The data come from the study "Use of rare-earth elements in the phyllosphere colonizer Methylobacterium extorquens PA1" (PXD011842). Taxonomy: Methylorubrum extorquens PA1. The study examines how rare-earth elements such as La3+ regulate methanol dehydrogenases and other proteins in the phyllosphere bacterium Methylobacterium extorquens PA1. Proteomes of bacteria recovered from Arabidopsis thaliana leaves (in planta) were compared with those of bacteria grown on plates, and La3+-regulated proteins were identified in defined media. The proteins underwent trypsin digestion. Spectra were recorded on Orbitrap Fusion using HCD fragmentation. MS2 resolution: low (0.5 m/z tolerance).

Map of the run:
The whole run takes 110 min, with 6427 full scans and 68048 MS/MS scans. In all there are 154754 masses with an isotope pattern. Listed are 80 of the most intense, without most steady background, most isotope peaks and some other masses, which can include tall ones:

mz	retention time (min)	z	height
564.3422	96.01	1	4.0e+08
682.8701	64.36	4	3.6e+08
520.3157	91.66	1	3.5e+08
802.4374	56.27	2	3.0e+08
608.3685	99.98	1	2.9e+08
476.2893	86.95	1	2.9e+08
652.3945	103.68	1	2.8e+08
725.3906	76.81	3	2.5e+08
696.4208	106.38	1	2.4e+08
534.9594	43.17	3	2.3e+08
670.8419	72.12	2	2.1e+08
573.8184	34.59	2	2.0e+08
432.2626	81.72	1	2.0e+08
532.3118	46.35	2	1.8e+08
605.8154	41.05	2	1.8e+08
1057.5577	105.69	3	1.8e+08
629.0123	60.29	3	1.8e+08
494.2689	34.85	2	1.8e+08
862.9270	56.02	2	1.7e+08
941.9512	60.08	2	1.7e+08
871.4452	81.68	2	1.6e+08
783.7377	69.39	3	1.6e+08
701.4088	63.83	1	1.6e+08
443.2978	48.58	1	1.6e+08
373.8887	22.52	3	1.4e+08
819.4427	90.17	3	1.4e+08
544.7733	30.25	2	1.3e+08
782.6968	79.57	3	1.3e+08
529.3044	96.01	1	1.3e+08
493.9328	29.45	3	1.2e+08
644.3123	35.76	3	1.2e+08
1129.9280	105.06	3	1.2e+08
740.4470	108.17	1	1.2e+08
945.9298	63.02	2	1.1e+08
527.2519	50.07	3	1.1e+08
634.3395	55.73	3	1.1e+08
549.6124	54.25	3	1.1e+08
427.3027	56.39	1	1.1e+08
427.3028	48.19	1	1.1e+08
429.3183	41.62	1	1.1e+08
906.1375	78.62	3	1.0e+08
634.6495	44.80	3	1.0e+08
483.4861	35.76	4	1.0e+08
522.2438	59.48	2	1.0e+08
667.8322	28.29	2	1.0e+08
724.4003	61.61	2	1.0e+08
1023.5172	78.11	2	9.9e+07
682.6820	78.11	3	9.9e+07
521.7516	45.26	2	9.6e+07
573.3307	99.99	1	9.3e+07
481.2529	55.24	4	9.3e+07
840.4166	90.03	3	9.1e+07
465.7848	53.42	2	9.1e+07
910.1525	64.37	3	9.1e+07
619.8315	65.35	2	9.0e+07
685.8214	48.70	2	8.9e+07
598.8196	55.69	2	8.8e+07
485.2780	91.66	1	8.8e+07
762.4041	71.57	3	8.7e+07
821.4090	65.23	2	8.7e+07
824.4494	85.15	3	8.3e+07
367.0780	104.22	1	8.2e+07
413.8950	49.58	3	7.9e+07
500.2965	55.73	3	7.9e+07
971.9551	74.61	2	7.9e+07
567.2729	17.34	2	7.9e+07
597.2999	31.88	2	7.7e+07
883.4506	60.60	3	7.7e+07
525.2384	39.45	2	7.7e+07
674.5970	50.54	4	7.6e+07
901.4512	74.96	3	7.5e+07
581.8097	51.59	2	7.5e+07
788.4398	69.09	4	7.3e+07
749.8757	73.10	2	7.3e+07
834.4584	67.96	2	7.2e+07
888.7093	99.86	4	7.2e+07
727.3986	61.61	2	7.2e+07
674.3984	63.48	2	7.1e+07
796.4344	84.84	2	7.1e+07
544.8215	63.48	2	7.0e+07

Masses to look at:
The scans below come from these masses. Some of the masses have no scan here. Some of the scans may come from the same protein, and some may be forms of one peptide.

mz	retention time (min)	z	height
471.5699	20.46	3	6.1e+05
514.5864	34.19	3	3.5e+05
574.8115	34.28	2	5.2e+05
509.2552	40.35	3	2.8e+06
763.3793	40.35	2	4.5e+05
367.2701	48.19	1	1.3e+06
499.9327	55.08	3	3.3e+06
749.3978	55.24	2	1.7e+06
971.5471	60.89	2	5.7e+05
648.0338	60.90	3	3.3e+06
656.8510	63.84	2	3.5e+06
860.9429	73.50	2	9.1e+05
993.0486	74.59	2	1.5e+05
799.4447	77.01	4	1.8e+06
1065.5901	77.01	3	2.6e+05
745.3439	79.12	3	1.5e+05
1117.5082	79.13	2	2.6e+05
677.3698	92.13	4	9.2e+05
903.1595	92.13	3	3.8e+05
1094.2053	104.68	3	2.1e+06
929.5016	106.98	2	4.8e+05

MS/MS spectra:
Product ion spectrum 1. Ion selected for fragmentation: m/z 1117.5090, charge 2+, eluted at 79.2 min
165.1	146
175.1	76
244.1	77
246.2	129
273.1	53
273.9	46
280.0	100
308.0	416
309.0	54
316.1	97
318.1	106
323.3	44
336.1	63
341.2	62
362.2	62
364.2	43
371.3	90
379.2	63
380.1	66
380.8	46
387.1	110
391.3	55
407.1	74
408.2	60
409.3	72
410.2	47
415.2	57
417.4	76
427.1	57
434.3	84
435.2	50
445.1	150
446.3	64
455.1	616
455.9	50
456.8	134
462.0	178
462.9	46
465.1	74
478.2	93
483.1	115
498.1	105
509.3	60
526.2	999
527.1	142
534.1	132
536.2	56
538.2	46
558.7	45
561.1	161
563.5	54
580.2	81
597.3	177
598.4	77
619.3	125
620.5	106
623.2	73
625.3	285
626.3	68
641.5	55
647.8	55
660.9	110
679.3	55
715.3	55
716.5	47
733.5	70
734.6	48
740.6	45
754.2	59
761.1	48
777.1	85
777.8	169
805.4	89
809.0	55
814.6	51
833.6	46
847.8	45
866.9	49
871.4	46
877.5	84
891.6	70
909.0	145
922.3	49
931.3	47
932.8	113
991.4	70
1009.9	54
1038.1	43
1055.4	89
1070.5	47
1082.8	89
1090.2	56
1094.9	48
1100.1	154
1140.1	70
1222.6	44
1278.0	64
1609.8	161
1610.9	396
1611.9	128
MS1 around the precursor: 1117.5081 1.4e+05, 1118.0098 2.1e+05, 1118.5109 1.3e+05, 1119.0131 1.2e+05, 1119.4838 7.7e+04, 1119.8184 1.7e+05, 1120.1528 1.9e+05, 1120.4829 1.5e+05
Peak identities: 175.1 [y1] | 246.2 [y2] | 280.0 [a2] | 308.0 [b2] | 391.3 [y3-H2O] | 409.3 [y3] | 427.1 [a3] | 455.1 [b3] | 526.2 [b4] | 527.1 [b4 isotope] | 597.3 [a5] | 619.3 [y5] | 625.3 [b5] | 626.3 [b5 isotope] | 715.3 [y6-H2O] | 733.5 [y6] | 805.4 [y13²⁺] | 1609.8 [y13]
Candidate: M(+15.99)C(+57.02)FAVPC(+57.02)EEYVVNPIYAR (99%)

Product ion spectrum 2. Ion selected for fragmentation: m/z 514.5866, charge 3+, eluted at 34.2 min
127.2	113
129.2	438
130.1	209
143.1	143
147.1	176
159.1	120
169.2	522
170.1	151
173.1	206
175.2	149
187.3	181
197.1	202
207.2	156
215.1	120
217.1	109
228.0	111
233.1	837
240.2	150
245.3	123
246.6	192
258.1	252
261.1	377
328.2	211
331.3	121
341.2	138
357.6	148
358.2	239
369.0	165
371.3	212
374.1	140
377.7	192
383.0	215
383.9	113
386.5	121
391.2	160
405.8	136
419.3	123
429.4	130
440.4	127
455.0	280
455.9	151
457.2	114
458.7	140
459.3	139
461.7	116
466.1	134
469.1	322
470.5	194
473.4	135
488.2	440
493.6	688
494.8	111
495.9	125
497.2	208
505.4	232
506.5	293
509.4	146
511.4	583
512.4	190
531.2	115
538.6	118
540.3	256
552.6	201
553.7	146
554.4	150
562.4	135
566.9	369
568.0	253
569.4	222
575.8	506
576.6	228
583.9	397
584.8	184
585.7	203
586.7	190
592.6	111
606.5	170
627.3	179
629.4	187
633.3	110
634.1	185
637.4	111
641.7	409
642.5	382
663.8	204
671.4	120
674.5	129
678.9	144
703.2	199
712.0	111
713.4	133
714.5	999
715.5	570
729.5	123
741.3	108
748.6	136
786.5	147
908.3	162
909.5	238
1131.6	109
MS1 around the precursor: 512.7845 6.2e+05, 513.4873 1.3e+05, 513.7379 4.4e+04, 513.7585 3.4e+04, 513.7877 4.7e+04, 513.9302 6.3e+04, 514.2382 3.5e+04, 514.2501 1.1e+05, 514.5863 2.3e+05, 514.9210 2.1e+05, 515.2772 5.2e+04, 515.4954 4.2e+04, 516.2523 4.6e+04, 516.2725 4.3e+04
Peak identities: 129.2 [y1-H2O] | 147.1 [y1] | 217.1 [a2] | 374.1 [y3 or b3-H2O] | 455.0 [y8²⁺] | 488.2 [y4] | 511.4 [y9²⁺] | 575.8 [y10²⁺] | 714.5 [y6] | 715.5 [y6 isotope] | 908.3 [y8]
Candidate: MLM(+15.99)EIGHPENVQK (75%) / M(+15.99)LMEIGHPENVQK (25%)

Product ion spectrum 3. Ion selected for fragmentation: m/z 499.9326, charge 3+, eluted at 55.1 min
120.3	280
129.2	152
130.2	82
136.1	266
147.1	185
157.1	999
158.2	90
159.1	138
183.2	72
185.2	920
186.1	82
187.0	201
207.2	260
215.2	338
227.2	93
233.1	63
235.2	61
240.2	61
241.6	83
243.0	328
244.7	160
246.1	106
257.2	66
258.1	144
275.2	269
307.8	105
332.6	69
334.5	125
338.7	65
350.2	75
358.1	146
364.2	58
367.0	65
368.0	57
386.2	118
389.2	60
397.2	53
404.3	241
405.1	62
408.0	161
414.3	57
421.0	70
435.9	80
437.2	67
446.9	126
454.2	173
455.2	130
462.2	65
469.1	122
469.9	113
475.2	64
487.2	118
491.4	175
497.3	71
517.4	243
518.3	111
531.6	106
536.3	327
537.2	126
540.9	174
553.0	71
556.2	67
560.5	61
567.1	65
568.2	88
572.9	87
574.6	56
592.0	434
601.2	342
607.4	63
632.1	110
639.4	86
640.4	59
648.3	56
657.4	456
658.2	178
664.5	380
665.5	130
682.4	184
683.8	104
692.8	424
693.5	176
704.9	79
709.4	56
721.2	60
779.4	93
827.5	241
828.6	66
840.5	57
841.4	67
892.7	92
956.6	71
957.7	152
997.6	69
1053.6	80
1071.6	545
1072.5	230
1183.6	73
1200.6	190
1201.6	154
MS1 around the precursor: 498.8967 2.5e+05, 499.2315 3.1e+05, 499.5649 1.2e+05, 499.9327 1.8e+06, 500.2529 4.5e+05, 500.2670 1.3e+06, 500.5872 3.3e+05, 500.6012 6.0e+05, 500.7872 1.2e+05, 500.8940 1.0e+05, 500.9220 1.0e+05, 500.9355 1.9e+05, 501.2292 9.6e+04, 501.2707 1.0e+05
Peak identities: 136.1 [imm. Y] | 147.1 [y1] | 157.1 [a2] | 185.2 [b2] | 257.2 [y2-H2O] | 275.2 [y2] | 358.1 [y8³⁺] | 386.2 [y3-H2O] | 404.3 [y3] | 405.1 [y3 isotope] | 414.3 [y6²⁺] | 491.4 [b8²⁺] | 517.4 [y4] | 518.3 [y4 isotope] | 536.3 [y8²⁺] | 592.0 [y9-H2O²⁺] | 601.2 [y9²⁺] | 648.3 [y10-H2O²⁺] | 657.4 [y10²⁺] | 664.5 [y5] | 665.5 [y5 isotope] | 692.8 [y11²⁺] | 827.5 [y6] | 828.6 [y6 isotope] | 956.6 [y7] | 1071.6 [y8] | 1072.5 [y8 isotope] | 1183.6 [y9-NH3] | 1200.6 [y9] | 1201.6 [y9 isotope]
Candidate: IALEDEYFIEKK (99%)

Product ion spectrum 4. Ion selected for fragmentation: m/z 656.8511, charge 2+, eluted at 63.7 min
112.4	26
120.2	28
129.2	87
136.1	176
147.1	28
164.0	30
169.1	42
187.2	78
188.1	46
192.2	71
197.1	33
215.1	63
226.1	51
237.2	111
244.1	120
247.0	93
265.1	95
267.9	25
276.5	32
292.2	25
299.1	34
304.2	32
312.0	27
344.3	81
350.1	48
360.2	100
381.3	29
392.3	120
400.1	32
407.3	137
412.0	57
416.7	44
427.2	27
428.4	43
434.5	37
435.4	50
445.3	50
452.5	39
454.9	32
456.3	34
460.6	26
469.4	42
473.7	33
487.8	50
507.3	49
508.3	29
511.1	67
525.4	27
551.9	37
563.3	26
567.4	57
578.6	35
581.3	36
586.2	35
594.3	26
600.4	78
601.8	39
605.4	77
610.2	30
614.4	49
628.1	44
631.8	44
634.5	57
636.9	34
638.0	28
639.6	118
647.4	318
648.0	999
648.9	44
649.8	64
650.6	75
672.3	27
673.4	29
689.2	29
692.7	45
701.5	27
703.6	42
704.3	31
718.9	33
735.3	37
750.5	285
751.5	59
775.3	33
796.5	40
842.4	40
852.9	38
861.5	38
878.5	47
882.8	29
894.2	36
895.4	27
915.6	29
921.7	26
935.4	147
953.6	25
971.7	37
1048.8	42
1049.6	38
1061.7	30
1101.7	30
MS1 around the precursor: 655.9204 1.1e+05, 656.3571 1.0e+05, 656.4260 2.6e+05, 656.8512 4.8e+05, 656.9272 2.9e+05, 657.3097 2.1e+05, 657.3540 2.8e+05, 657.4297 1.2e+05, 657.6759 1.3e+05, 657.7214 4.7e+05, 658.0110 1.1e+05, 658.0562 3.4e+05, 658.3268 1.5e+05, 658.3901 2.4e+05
Peak identities: 120.2 [imm. F] | 129.2 [y1-H2O] | 147.1 [y1] | 237.2 [a2] | 244.1 [y2] | 247.0 [b2-H2O] | 265.1 [b2] | 360.2 [b3-H2O] | 407.3 [y3] | 563.3 [b5] | 648.0 [p-H2O²⁺] | 750.5 [y6] | 751.5 [y6 isotope] | 861.5 [y7-NH3] | 935.4 [y8]
Candidate: YTIGQPFVYPK (99%)

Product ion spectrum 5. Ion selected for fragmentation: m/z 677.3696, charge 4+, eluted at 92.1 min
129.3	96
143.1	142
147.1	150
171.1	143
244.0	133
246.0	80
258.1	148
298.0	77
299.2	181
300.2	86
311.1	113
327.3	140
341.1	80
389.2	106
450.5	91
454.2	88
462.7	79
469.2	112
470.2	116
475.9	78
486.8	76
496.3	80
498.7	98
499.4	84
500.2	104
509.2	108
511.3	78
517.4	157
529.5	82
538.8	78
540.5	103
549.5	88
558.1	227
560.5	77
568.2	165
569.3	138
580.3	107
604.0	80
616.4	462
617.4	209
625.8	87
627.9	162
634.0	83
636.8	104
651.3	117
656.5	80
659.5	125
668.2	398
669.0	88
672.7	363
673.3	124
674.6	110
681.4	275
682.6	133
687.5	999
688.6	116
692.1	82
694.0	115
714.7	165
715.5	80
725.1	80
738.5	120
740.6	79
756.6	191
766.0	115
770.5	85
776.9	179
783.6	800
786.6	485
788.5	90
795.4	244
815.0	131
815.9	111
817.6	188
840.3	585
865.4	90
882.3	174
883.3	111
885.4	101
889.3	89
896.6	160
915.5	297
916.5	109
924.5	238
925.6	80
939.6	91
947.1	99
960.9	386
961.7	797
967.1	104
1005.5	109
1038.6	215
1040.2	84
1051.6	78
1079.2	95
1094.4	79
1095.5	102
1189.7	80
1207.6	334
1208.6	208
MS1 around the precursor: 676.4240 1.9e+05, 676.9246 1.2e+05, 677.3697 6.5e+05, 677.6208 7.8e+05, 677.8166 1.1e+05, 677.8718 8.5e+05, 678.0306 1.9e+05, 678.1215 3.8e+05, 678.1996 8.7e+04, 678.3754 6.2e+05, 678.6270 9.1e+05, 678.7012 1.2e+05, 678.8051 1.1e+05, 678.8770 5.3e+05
Peak identities: 147.1 [y1] | 258.1 [y2-H2O] | 389.2 [y3] | 462.7 [b8²⁺] | 469.2 [b4] | 499.4 [y4-H2O] | 517.4 [y4] | 560.5 [b15³⁺] | 616.4 [y5] | 617.4 [y5 isotope] | 668.2 [b12²⁺] | 681.4 [b6] | 687.5 [y6] | 688.6 [y6 isotope] | 783.6 [b14²⁺] | 786.6 [y7] | 795.4 [b7] | 840.3 [b15²⁺] | 896.6 [b16²⁺] | 915.5 [y8] | 916.5 [y8 isotope] | 924.5 [b8] | 925.6 [b8 isotope] | 960.9 [b17²⁺] | 1094.4 [b10] | 1189.7 [b11-H2O] | 1207.6 [b11] | 1208.6 [b11 isotope]
Candidate: TTHEVLNELGIKDDLLEVAVQLEK (99%)

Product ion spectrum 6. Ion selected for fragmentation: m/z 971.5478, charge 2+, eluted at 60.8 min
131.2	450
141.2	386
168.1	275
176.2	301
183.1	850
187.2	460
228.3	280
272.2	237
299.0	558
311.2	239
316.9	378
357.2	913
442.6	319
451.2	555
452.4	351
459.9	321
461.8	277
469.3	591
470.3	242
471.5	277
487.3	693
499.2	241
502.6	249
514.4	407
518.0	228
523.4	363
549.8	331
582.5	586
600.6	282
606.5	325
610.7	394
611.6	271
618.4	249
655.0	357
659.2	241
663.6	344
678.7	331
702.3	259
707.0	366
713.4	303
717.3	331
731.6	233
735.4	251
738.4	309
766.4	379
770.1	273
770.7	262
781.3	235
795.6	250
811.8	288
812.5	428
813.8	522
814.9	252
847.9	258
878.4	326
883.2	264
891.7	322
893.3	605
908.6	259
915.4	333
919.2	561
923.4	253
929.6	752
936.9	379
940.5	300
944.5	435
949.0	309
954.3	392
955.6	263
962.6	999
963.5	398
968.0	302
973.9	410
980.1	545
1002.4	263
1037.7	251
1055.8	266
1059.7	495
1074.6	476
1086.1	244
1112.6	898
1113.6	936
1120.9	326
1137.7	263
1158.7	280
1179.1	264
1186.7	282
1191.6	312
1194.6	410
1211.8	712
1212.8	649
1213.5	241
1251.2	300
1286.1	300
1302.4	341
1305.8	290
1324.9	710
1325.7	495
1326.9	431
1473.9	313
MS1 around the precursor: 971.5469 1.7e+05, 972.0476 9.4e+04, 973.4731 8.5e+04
Peak identities: 131.2 [a2] | 228.3 [b3-H2O] | 357.2 [y3] | 606.5 [y11²⁺] | 618.4 [b7] | 713.4 [b8-H2O] | 731.6 [b8] | 770.1 [y14²⁺] | 795.6 [y7-NH3] | 812.5 [y7] | 813.8 [y15²⁺] | 940.5 [y8] | 962.6 [p-H2O²⁺] | 1002.4 [b11] | 1037.7 [y9-H2O] | 1055.8 [y9] | 1112.6 [y10] | 1211.8 [y11] | 1212.8 [y11 isotope] | 1324.9 [y12] | 1325.7 [y12 isotope]
Candidate: SASASTIIVGDKNVELPIK (99%)

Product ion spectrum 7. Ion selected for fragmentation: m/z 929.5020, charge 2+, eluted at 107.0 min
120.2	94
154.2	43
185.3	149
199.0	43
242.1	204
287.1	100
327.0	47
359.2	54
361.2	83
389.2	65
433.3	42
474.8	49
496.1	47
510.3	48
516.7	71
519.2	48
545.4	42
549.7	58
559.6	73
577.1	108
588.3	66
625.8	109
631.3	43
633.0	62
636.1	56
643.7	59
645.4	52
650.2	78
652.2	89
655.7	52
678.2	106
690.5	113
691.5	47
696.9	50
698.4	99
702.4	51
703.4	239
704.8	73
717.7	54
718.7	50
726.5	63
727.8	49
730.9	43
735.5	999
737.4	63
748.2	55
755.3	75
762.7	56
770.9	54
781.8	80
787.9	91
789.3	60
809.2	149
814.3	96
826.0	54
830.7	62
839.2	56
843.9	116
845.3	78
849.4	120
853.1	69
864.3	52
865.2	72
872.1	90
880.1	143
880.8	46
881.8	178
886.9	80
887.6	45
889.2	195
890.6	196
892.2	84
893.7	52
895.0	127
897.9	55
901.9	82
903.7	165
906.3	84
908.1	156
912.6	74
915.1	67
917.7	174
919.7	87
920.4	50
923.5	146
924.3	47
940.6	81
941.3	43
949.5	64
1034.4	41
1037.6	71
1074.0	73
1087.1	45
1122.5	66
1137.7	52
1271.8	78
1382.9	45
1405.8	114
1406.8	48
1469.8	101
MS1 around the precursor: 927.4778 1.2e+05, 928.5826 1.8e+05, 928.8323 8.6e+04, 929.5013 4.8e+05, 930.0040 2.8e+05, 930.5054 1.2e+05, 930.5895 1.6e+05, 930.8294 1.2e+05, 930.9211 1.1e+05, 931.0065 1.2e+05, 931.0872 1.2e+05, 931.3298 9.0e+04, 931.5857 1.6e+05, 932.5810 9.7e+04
Peak identities: 120.2 [imm. F] | 185.3 [b2] | 242.1 [b3] | 359.2 [y3] | 361.2 [a4] | 389.2 [b4] | 577.1 [y5] | 690.5 [y6] | 691.5 [y6 isotope] | 735.5 [y13²⁺] | 789.3 [y7] | 809.2 [y14²⁺] | 890.6 [y8] | 1037.6 [y9] | 1271.8 [y11] | 1469.8 [y13]
Candidate: ALGFPTSM(+15.99)FTVLFALAR (99%)

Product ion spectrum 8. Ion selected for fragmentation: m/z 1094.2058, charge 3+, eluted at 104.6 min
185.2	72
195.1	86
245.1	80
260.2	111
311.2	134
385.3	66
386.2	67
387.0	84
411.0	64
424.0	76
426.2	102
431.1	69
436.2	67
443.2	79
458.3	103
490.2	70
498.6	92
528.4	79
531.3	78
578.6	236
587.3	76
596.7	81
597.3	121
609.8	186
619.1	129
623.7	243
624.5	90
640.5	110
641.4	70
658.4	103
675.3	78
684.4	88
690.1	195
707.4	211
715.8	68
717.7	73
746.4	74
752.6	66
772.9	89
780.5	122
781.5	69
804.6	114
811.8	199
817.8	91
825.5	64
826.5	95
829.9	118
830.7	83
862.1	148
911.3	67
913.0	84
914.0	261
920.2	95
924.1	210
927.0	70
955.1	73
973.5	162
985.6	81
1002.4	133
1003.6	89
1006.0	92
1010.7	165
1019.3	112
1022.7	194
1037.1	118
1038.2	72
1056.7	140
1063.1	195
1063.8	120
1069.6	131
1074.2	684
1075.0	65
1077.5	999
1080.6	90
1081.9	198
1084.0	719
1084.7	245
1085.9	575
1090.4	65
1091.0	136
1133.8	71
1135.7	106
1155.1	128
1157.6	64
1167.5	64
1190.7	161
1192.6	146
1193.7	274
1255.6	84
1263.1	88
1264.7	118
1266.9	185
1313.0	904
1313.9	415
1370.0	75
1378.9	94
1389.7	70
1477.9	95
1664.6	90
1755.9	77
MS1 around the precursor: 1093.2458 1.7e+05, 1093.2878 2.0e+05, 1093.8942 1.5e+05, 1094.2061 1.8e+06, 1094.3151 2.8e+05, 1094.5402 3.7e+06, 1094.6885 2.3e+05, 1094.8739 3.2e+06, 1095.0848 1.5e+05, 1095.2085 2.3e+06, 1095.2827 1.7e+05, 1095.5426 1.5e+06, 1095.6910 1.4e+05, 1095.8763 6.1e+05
Peak identities: 185.2 [b2] | 260.2 [y2] | 311.2 [b4-H2O] | 385.3 [y4-NH3] | 531.3 [y5] | 658.4 [b8] | 746.4 [y15²⁺] | 826.5 [y16²⁺] | 862.1 [y17²⁺] | 973.5 [b11] | 1056.7 [y33³⁺] | 1135.7 [y12] | 1155.1 [y23²⁺] | 1157.6 [b24²⁺] | 1192.6 [y13] | 1378.9 [y14]
Candidate: LAGSSGANPFAC(+57.02)IAAGIAC(+57.02)LWGPAHGGANEAALK (90%)

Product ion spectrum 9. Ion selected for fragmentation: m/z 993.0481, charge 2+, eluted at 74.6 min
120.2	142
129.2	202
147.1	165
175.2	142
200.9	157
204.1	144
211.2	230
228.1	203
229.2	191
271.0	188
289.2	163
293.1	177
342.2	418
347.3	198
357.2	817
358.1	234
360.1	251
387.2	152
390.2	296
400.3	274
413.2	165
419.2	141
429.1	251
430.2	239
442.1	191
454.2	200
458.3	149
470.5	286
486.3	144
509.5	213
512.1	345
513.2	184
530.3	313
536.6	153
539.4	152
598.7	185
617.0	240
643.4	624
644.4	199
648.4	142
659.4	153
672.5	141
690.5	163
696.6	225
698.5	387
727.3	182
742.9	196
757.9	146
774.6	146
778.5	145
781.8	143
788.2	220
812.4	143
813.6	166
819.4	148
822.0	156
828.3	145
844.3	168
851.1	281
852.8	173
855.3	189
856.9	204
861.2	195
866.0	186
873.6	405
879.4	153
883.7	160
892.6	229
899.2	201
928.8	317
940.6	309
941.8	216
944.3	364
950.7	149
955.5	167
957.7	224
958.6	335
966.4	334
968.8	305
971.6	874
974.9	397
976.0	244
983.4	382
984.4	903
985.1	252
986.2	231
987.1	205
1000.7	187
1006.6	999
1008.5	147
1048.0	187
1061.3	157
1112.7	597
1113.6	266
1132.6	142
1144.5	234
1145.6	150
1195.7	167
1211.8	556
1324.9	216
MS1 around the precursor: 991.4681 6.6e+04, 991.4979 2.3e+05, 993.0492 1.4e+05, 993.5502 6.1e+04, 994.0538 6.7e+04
Compared with scan 6, the neutral mass is about 43.00 Da heavier. Shared peaks include that scan's y3, y7, y8, y10, y11, y12 and y15²⁺. Moved by the same mass: that scan's b8 to 774.6.
Peak identities: 129.2 [y1-H2O] | 147.1 [y1] | 289.2 [b3] | 342.2 [b4-H2O] | 357.2 [y3] | 358.1 [y3 isotope] | 360.1 [b4] | 419.2 [a5] | 470.5 [y4] | 530.3 [b6-H2O] | 643.4 [b7-H2O] | 644.4 [b7-H2O isotope] | 698.5 [y6] | 774.6 [b8] | 812.4 [y7] | 813.6 [y15²⁺] | 873.6 [b9] | 892.6 [y17²⁺] | 940.6 [y8] | 941.8 [y8 isotope] | 984.4 [p-H2O²⁺] | 1112.7 [y10] | 1113.6 [y10 isotope] | 1211.8 [y11] | 1324.9 [y12]
Candidate: (+43.01)-SASASTIIVGDKNVELPIK (85%)

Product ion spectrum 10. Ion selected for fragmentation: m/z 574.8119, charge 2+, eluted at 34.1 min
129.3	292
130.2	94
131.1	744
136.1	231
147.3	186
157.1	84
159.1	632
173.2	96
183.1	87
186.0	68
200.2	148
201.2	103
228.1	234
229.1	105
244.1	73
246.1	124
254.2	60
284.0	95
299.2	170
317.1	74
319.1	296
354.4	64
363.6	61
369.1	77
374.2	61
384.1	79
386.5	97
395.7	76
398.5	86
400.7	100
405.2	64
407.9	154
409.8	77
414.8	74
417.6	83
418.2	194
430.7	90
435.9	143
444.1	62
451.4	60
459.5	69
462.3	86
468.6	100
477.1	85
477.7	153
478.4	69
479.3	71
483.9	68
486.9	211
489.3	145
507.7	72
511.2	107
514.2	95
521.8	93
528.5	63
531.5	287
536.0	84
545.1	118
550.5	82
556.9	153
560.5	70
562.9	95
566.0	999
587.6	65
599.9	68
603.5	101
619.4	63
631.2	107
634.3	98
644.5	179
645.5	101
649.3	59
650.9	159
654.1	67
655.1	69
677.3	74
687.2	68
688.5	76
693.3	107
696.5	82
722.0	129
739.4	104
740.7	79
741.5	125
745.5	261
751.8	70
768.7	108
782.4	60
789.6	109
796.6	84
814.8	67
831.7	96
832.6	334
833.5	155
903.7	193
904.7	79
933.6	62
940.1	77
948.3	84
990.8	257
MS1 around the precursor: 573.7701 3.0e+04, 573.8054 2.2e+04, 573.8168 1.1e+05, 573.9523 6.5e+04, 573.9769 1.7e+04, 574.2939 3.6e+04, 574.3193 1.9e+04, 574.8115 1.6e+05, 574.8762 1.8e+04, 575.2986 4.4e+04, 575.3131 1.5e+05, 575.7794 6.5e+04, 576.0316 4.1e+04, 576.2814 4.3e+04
Compared with scan 6, this peptide measures about 793.47 Da lighter. Shifted by that mass: scan 6's y8 to 147.3 (y1 here), y10 to 319.1 (y3 here), y11 to 418.2 (y4 here).
Peak identities: 129.3 [y1-H2O] | 131.1 [a2] | 147.3 [y1] | 159.1 [b2] | 228.1 [b3-H2O] | 246.1 [b3] | 299.2 [b4-H2O] | 317.1 [b4] | 319.1 [y3] | 418.2 [y4] | 531.5 [y5 or y11²⁺] | 566.0 [p-H2O²⁺] | 644.5 [y6] | 745.5 [y7] | 832.6 [y8] | 833.5 [y8 isotope] | 903.7 [y9] | 904.7 [y9 isotope] | 990.8 [y10]
Candidate: SASASTIIVGDK (99%)

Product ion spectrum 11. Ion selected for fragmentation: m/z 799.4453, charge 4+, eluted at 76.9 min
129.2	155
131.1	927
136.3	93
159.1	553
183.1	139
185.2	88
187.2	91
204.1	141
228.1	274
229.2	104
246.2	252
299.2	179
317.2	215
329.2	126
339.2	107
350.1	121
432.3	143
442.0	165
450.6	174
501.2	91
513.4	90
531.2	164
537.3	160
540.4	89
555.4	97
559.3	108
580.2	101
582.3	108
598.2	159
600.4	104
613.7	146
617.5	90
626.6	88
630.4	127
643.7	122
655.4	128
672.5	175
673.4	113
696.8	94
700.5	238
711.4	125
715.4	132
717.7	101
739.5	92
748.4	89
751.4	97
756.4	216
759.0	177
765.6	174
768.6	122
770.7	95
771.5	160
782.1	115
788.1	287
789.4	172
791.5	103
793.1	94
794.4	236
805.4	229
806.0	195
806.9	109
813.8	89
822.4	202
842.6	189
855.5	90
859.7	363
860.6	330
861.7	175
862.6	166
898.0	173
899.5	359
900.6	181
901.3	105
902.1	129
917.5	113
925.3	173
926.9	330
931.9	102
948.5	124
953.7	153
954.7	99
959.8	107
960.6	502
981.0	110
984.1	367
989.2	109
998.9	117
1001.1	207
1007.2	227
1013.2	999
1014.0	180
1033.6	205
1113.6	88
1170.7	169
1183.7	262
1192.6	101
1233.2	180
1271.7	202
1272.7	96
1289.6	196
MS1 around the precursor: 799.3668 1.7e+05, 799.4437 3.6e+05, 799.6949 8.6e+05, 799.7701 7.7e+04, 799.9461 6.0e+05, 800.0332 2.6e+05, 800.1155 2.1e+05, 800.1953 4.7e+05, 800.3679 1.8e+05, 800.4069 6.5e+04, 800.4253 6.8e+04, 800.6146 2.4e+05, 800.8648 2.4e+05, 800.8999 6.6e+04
Peak identities: 129.2 [y1-H2O] | 131.1 [a2] | 159.1 [b2] | 204.1 [y2] | 246.2 [b3] | 299.2 [b4-H2O or y3-H2O] | 317.2 [b4 or y3] | 432.3 [y4] | 600.4 [b7-H2O] | 630.4 [y6] | 672.5 [b14²⁺] | 700.5 [y14²⁺] | 842.6 [y8] | 899.5 [y9] | 900.6 [y9 isotope] | 926.9 [y18²⁺] | 960.6 [y28³⁺ or b29³⁺] | 984.1 [y29³⁺] | 1013.2 [b20²⁺ or y30³⁺] | 1113.6 [y11] | 1170.7 [y12] | 1271.7 [y13] | 1272.7 [y13 isotope]
Candidate: SASASTIIVGDKNVELPIKTGTIGPDVVDIGK (99%)

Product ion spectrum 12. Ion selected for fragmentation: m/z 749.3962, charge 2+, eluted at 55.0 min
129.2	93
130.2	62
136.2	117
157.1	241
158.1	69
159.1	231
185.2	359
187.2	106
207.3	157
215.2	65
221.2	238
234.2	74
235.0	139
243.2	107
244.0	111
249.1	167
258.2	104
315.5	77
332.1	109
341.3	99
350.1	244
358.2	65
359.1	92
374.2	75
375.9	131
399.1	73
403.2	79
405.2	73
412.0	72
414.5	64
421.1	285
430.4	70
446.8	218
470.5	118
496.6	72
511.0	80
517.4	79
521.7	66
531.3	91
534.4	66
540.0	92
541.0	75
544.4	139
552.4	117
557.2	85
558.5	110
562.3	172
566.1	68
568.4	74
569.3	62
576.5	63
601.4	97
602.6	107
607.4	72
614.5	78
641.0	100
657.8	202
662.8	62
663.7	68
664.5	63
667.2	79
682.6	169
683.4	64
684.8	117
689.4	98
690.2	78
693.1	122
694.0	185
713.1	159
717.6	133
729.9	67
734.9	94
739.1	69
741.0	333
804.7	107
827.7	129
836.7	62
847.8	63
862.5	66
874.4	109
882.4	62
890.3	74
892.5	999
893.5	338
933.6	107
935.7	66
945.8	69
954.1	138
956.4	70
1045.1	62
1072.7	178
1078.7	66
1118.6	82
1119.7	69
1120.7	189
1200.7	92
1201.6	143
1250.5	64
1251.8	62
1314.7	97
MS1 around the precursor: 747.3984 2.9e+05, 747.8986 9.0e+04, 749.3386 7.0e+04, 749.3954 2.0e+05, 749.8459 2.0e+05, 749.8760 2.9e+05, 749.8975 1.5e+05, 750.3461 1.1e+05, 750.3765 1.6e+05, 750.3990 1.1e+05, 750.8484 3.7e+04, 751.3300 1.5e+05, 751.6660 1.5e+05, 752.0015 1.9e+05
The same neutral mass as scan 3, in a different charge state and at about the same time. Shared peaks include scan 3's b2, y4, y6²⁺, y7, y9 and y11²⁺.
Peak identities: 136.2 [imm. Y] | 157.1 [a2] | 185.2 [b2] | 258.2 [y2-NH3] | 414.5 [y6²⁺] | 517.4 [y4] | 693.1 [y11²⁺] | 956.4 [y7] | 1200.7 [y9]
Candidate: IALEDEYFIEKK (99%)

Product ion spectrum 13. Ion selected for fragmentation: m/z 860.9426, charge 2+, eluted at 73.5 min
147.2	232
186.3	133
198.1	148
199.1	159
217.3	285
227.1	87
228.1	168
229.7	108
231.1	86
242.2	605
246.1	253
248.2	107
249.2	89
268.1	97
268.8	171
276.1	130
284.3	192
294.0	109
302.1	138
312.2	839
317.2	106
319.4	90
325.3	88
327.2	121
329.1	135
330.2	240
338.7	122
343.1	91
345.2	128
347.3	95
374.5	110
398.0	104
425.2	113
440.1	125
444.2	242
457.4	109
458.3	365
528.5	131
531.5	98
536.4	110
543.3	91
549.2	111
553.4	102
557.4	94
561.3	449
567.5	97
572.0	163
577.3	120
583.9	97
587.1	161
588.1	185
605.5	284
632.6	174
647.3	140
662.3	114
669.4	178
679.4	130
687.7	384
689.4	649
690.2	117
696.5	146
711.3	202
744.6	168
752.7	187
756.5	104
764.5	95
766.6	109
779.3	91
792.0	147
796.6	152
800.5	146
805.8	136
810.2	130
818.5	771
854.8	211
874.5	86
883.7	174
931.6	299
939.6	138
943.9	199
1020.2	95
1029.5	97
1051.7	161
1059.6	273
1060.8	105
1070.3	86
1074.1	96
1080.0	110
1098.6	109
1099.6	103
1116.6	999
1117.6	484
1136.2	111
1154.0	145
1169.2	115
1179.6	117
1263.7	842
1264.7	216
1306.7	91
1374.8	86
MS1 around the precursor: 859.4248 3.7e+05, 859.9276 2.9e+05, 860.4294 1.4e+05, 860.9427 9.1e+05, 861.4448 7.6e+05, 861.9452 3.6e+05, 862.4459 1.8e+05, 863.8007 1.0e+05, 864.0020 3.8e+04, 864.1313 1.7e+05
Peak identities: 147.2 [y1] | 199.1 [b2-H2O] | 246.1 [y2] | 312.2 [b3-H2O] | 330.2 [b3] | 345.2 [y3] | 458.3 [b4] | 561.3 [y5] | 577.3 [a5] | 632.6 [y6 or y12²⁺] | 662.3 [b6] | 689.4 [y7] | 690.2 [y7 isotope] | 696.5 [y13²⁺] | 800.5 [y8-H2O] | 818.5 [y8] | 931.6 [y9] | 1059.6 [y10] | 1060.8 [y10 isotope] | 1098.6 [y11-H2O] | 1116.6 [y11] | 1117.6 [y11 isotope] | 1263.7 [y12] | 1264.7 [y12 isotope]
Candidate: DTIQFGQIEGATDVVK (99%)

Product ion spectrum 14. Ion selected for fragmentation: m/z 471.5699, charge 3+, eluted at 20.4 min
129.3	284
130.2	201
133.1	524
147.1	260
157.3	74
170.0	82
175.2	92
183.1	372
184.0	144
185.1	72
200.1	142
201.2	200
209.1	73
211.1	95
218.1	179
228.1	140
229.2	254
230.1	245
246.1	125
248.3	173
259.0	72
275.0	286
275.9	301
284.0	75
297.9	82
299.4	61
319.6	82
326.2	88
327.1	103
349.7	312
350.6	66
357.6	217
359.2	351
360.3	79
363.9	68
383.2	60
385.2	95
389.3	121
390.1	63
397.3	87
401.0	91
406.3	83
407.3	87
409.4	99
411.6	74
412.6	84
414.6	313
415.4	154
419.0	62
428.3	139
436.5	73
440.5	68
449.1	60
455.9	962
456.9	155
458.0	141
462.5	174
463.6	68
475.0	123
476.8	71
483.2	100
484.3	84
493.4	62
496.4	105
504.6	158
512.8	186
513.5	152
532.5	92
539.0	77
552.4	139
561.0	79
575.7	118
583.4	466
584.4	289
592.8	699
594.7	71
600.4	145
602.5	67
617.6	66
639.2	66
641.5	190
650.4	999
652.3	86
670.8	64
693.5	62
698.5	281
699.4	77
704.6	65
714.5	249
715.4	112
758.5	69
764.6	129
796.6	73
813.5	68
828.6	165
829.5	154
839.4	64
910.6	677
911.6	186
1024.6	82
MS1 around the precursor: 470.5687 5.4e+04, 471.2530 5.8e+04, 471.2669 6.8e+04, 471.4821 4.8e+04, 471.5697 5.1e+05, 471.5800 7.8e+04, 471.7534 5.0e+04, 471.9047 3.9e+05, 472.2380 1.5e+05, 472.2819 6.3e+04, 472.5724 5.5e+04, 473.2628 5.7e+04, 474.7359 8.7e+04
Peak identities: none made
Candidate: unknown

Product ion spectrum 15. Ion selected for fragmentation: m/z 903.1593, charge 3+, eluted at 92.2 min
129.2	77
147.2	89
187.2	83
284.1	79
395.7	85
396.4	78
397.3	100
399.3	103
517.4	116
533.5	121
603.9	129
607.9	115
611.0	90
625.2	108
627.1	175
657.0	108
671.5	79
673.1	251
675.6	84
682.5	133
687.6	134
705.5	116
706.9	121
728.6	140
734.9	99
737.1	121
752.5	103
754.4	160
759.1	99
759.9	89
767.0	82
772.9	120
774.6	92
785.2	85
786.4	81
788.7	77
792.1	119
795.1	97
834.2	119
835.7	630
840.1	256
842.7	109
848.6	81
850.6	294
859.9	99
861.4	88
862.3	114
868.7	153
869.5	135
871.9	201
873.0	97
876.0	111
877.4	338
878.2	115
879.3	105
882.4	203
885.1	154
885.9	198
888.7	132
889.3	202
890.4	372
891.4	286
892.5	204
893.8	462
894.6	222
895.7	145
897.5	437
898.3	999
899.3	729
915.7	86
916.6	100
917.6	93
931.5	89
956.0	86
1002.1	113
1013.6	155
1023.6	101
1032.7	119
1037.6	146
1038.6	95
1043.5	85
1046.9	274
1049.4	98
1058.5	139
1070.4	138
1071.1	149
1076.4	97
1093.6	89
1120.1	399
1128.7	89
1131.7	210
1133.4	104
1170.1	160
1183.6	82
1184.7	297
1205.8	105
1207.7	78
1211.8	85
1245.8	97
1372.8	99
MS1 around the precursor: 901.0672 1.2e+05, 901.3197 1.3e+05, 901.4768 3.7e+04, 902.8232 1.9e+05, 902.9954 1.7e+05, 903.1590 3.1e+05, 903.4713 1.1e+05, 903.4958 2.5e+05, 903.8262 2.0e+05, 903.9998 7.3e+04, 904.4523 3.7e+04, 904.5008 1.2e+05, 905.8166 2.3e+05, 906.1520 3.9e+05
Peak identities: 129.2 [y1-H2O] | 147.2 [y1] | 517.4 [y4] | 687.6 [y6] | 835.7 [y15²⁺ or y22³⁺] | 840.1 [b15²⁺] | 1013.6 [y18²⁺] | 1037.6 [b9] | 1038.6 [b9 isotope] | 1070.4 [y19²⁺] | 1076.4 [b10-H2O] | 1120.1 [y20²⁺] | 1207.7 [b11]
Candidate: TTHEVLNELGIKDDLLEVAVQLEK picked at isotope +1 (95%)

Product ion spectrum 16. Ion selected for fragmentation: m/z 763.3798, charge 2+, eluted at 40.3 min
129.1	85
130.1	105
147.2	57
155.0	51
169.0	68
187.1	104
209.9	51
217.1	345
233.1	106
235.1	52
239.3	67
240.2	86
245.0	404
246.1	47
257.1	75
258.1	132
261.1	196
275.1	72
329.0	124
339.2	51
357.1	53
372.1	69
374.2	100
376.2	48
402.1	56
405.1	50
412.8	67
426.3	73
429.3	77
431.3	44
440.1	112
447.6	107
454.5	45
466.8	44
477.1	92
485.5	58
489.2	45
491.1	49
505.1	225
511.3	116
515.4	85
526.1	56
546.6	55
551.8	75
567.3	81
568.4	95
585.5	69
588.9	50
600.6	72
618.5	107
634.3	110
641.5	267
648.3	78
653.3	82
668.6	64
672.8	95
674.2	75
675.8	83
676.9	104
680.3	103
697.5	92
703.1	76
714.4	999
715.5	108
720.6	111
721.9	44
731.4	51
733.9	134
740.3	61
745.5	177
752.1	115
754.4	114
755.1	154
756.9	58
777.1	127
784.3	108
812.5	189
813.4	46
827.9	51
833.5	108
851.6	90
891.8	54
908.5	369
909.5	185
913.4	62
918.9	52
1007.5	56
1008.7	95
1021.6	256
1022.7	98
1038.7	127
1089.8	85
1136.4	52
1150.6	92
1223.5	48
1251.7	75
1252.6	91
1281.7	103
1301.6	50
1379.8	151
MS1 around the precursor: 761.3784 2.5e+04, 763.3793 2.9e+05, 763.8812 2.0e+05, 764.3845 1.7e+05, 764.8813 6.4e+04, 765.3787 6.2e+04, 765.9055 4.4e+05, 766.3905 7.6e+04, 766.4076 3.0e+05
Peak identities: 129.1 [y1-H2O] | 130.1 [y1-NH3] | 147.2 [y1] | 217.1 [a2] | 245.0 [b2] | 258.1 [y2-NH3] | 275.1 [y2] | 374.2 [y3] | 376.2 [b3] | 426.3 [y7²⁺] | 618.5 [b5] | 641.5 [y11²⁺] | 697.5 [y6-NH3] | 714.4 [y6] | 715.5 [y6 isotope] | 754.4 [p-H2O²⁺] | 812.5 [b7] | 813.4 [b7 isotope] | 833.5 [y7-H2O] | 851.6 [y7] | 908.5 [y8] | 909.5 [b8] | 1021.6 [y9] | 1022.7 [y9 isotope] | 1038.7 [b9] | 1150.6 [y10] | 1251.7 [b11] | 1281.7 [y11] | 1379.8 [b12]
Candidate: MLMEIGHPENVQK (99%)

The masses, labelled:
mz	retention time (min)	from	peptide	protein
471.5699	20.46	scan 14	not assigned	-
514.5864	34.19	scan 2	MLM(+15.99)EIGHPENVQK (site uncertain)	gltA
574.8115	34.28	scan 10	SASASTIIVGDK	gltA
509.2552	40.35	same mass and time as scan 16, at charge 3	MLMEIGHPENVQK	gltA
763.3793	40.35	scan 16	MLMEIGHPENVQK	gltA
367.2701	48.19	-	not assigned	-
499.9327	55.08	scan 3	IALEDEYFIEKK	gltA
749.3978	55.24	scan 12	IALEDEYFIEKK	gltA
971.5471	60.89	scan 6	SASASTIIVGDKNVELPIK	gltA
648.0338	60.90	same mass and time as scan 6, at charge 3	SASASTIIVGDKNVELPIK	gltA
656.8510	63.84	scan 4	YTIGQPFVYPK	gltA
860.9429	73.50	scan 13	DTIQFGQIEGATDVVK	ask
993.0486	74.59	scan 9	(+43.01)-SASASTIIVGDKNVELPIK	gltA
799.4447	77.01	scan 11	SASASTIIVGDKNVELPIKTGTIGPDVVDIGK	gltA
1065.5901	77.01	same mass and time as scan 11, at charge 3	SASASTIIVGDKNVELPIKTGTIGPDVVDIGK	gltA
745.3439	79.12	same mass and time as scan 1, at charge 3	M(+15.99)C(+57.02)FAVPC(+57.02)EEYVVNPIYAR	gltA
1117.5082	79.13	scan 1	M(+15.99)C(+57.02)FAVPC(+57.02)EEYVVNPIYAR	gltA
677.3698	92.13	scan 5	TTHEVLNELGIKDDLLEVAVQLEK	gltA
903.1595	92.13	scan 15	TTHEVLNELGIKDDLLEVAVQLEK picked at isotope +1	gltA
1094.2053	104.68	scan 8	LAGSSGANPFAC(+57.02)IAAGIAC(+57.02)LWGPAHGGANEAALK	gltA
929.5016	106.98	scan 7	ALGFPTSM(+15.99)FTVLFALAR	gltA

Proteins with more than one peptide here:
- Scans 1, 2, 3, 4, 5, 6, 7, 8, 9, 10, 11, 12, 15 and 16: 10 peptides of Citrate synthase (gltA, A0A1S1NWJ6, Methylorubrum extorquens). These scans cover residues 2-33, 179-189, 201-218, 241-287, 322-357 and 372-388 of its 429 residues.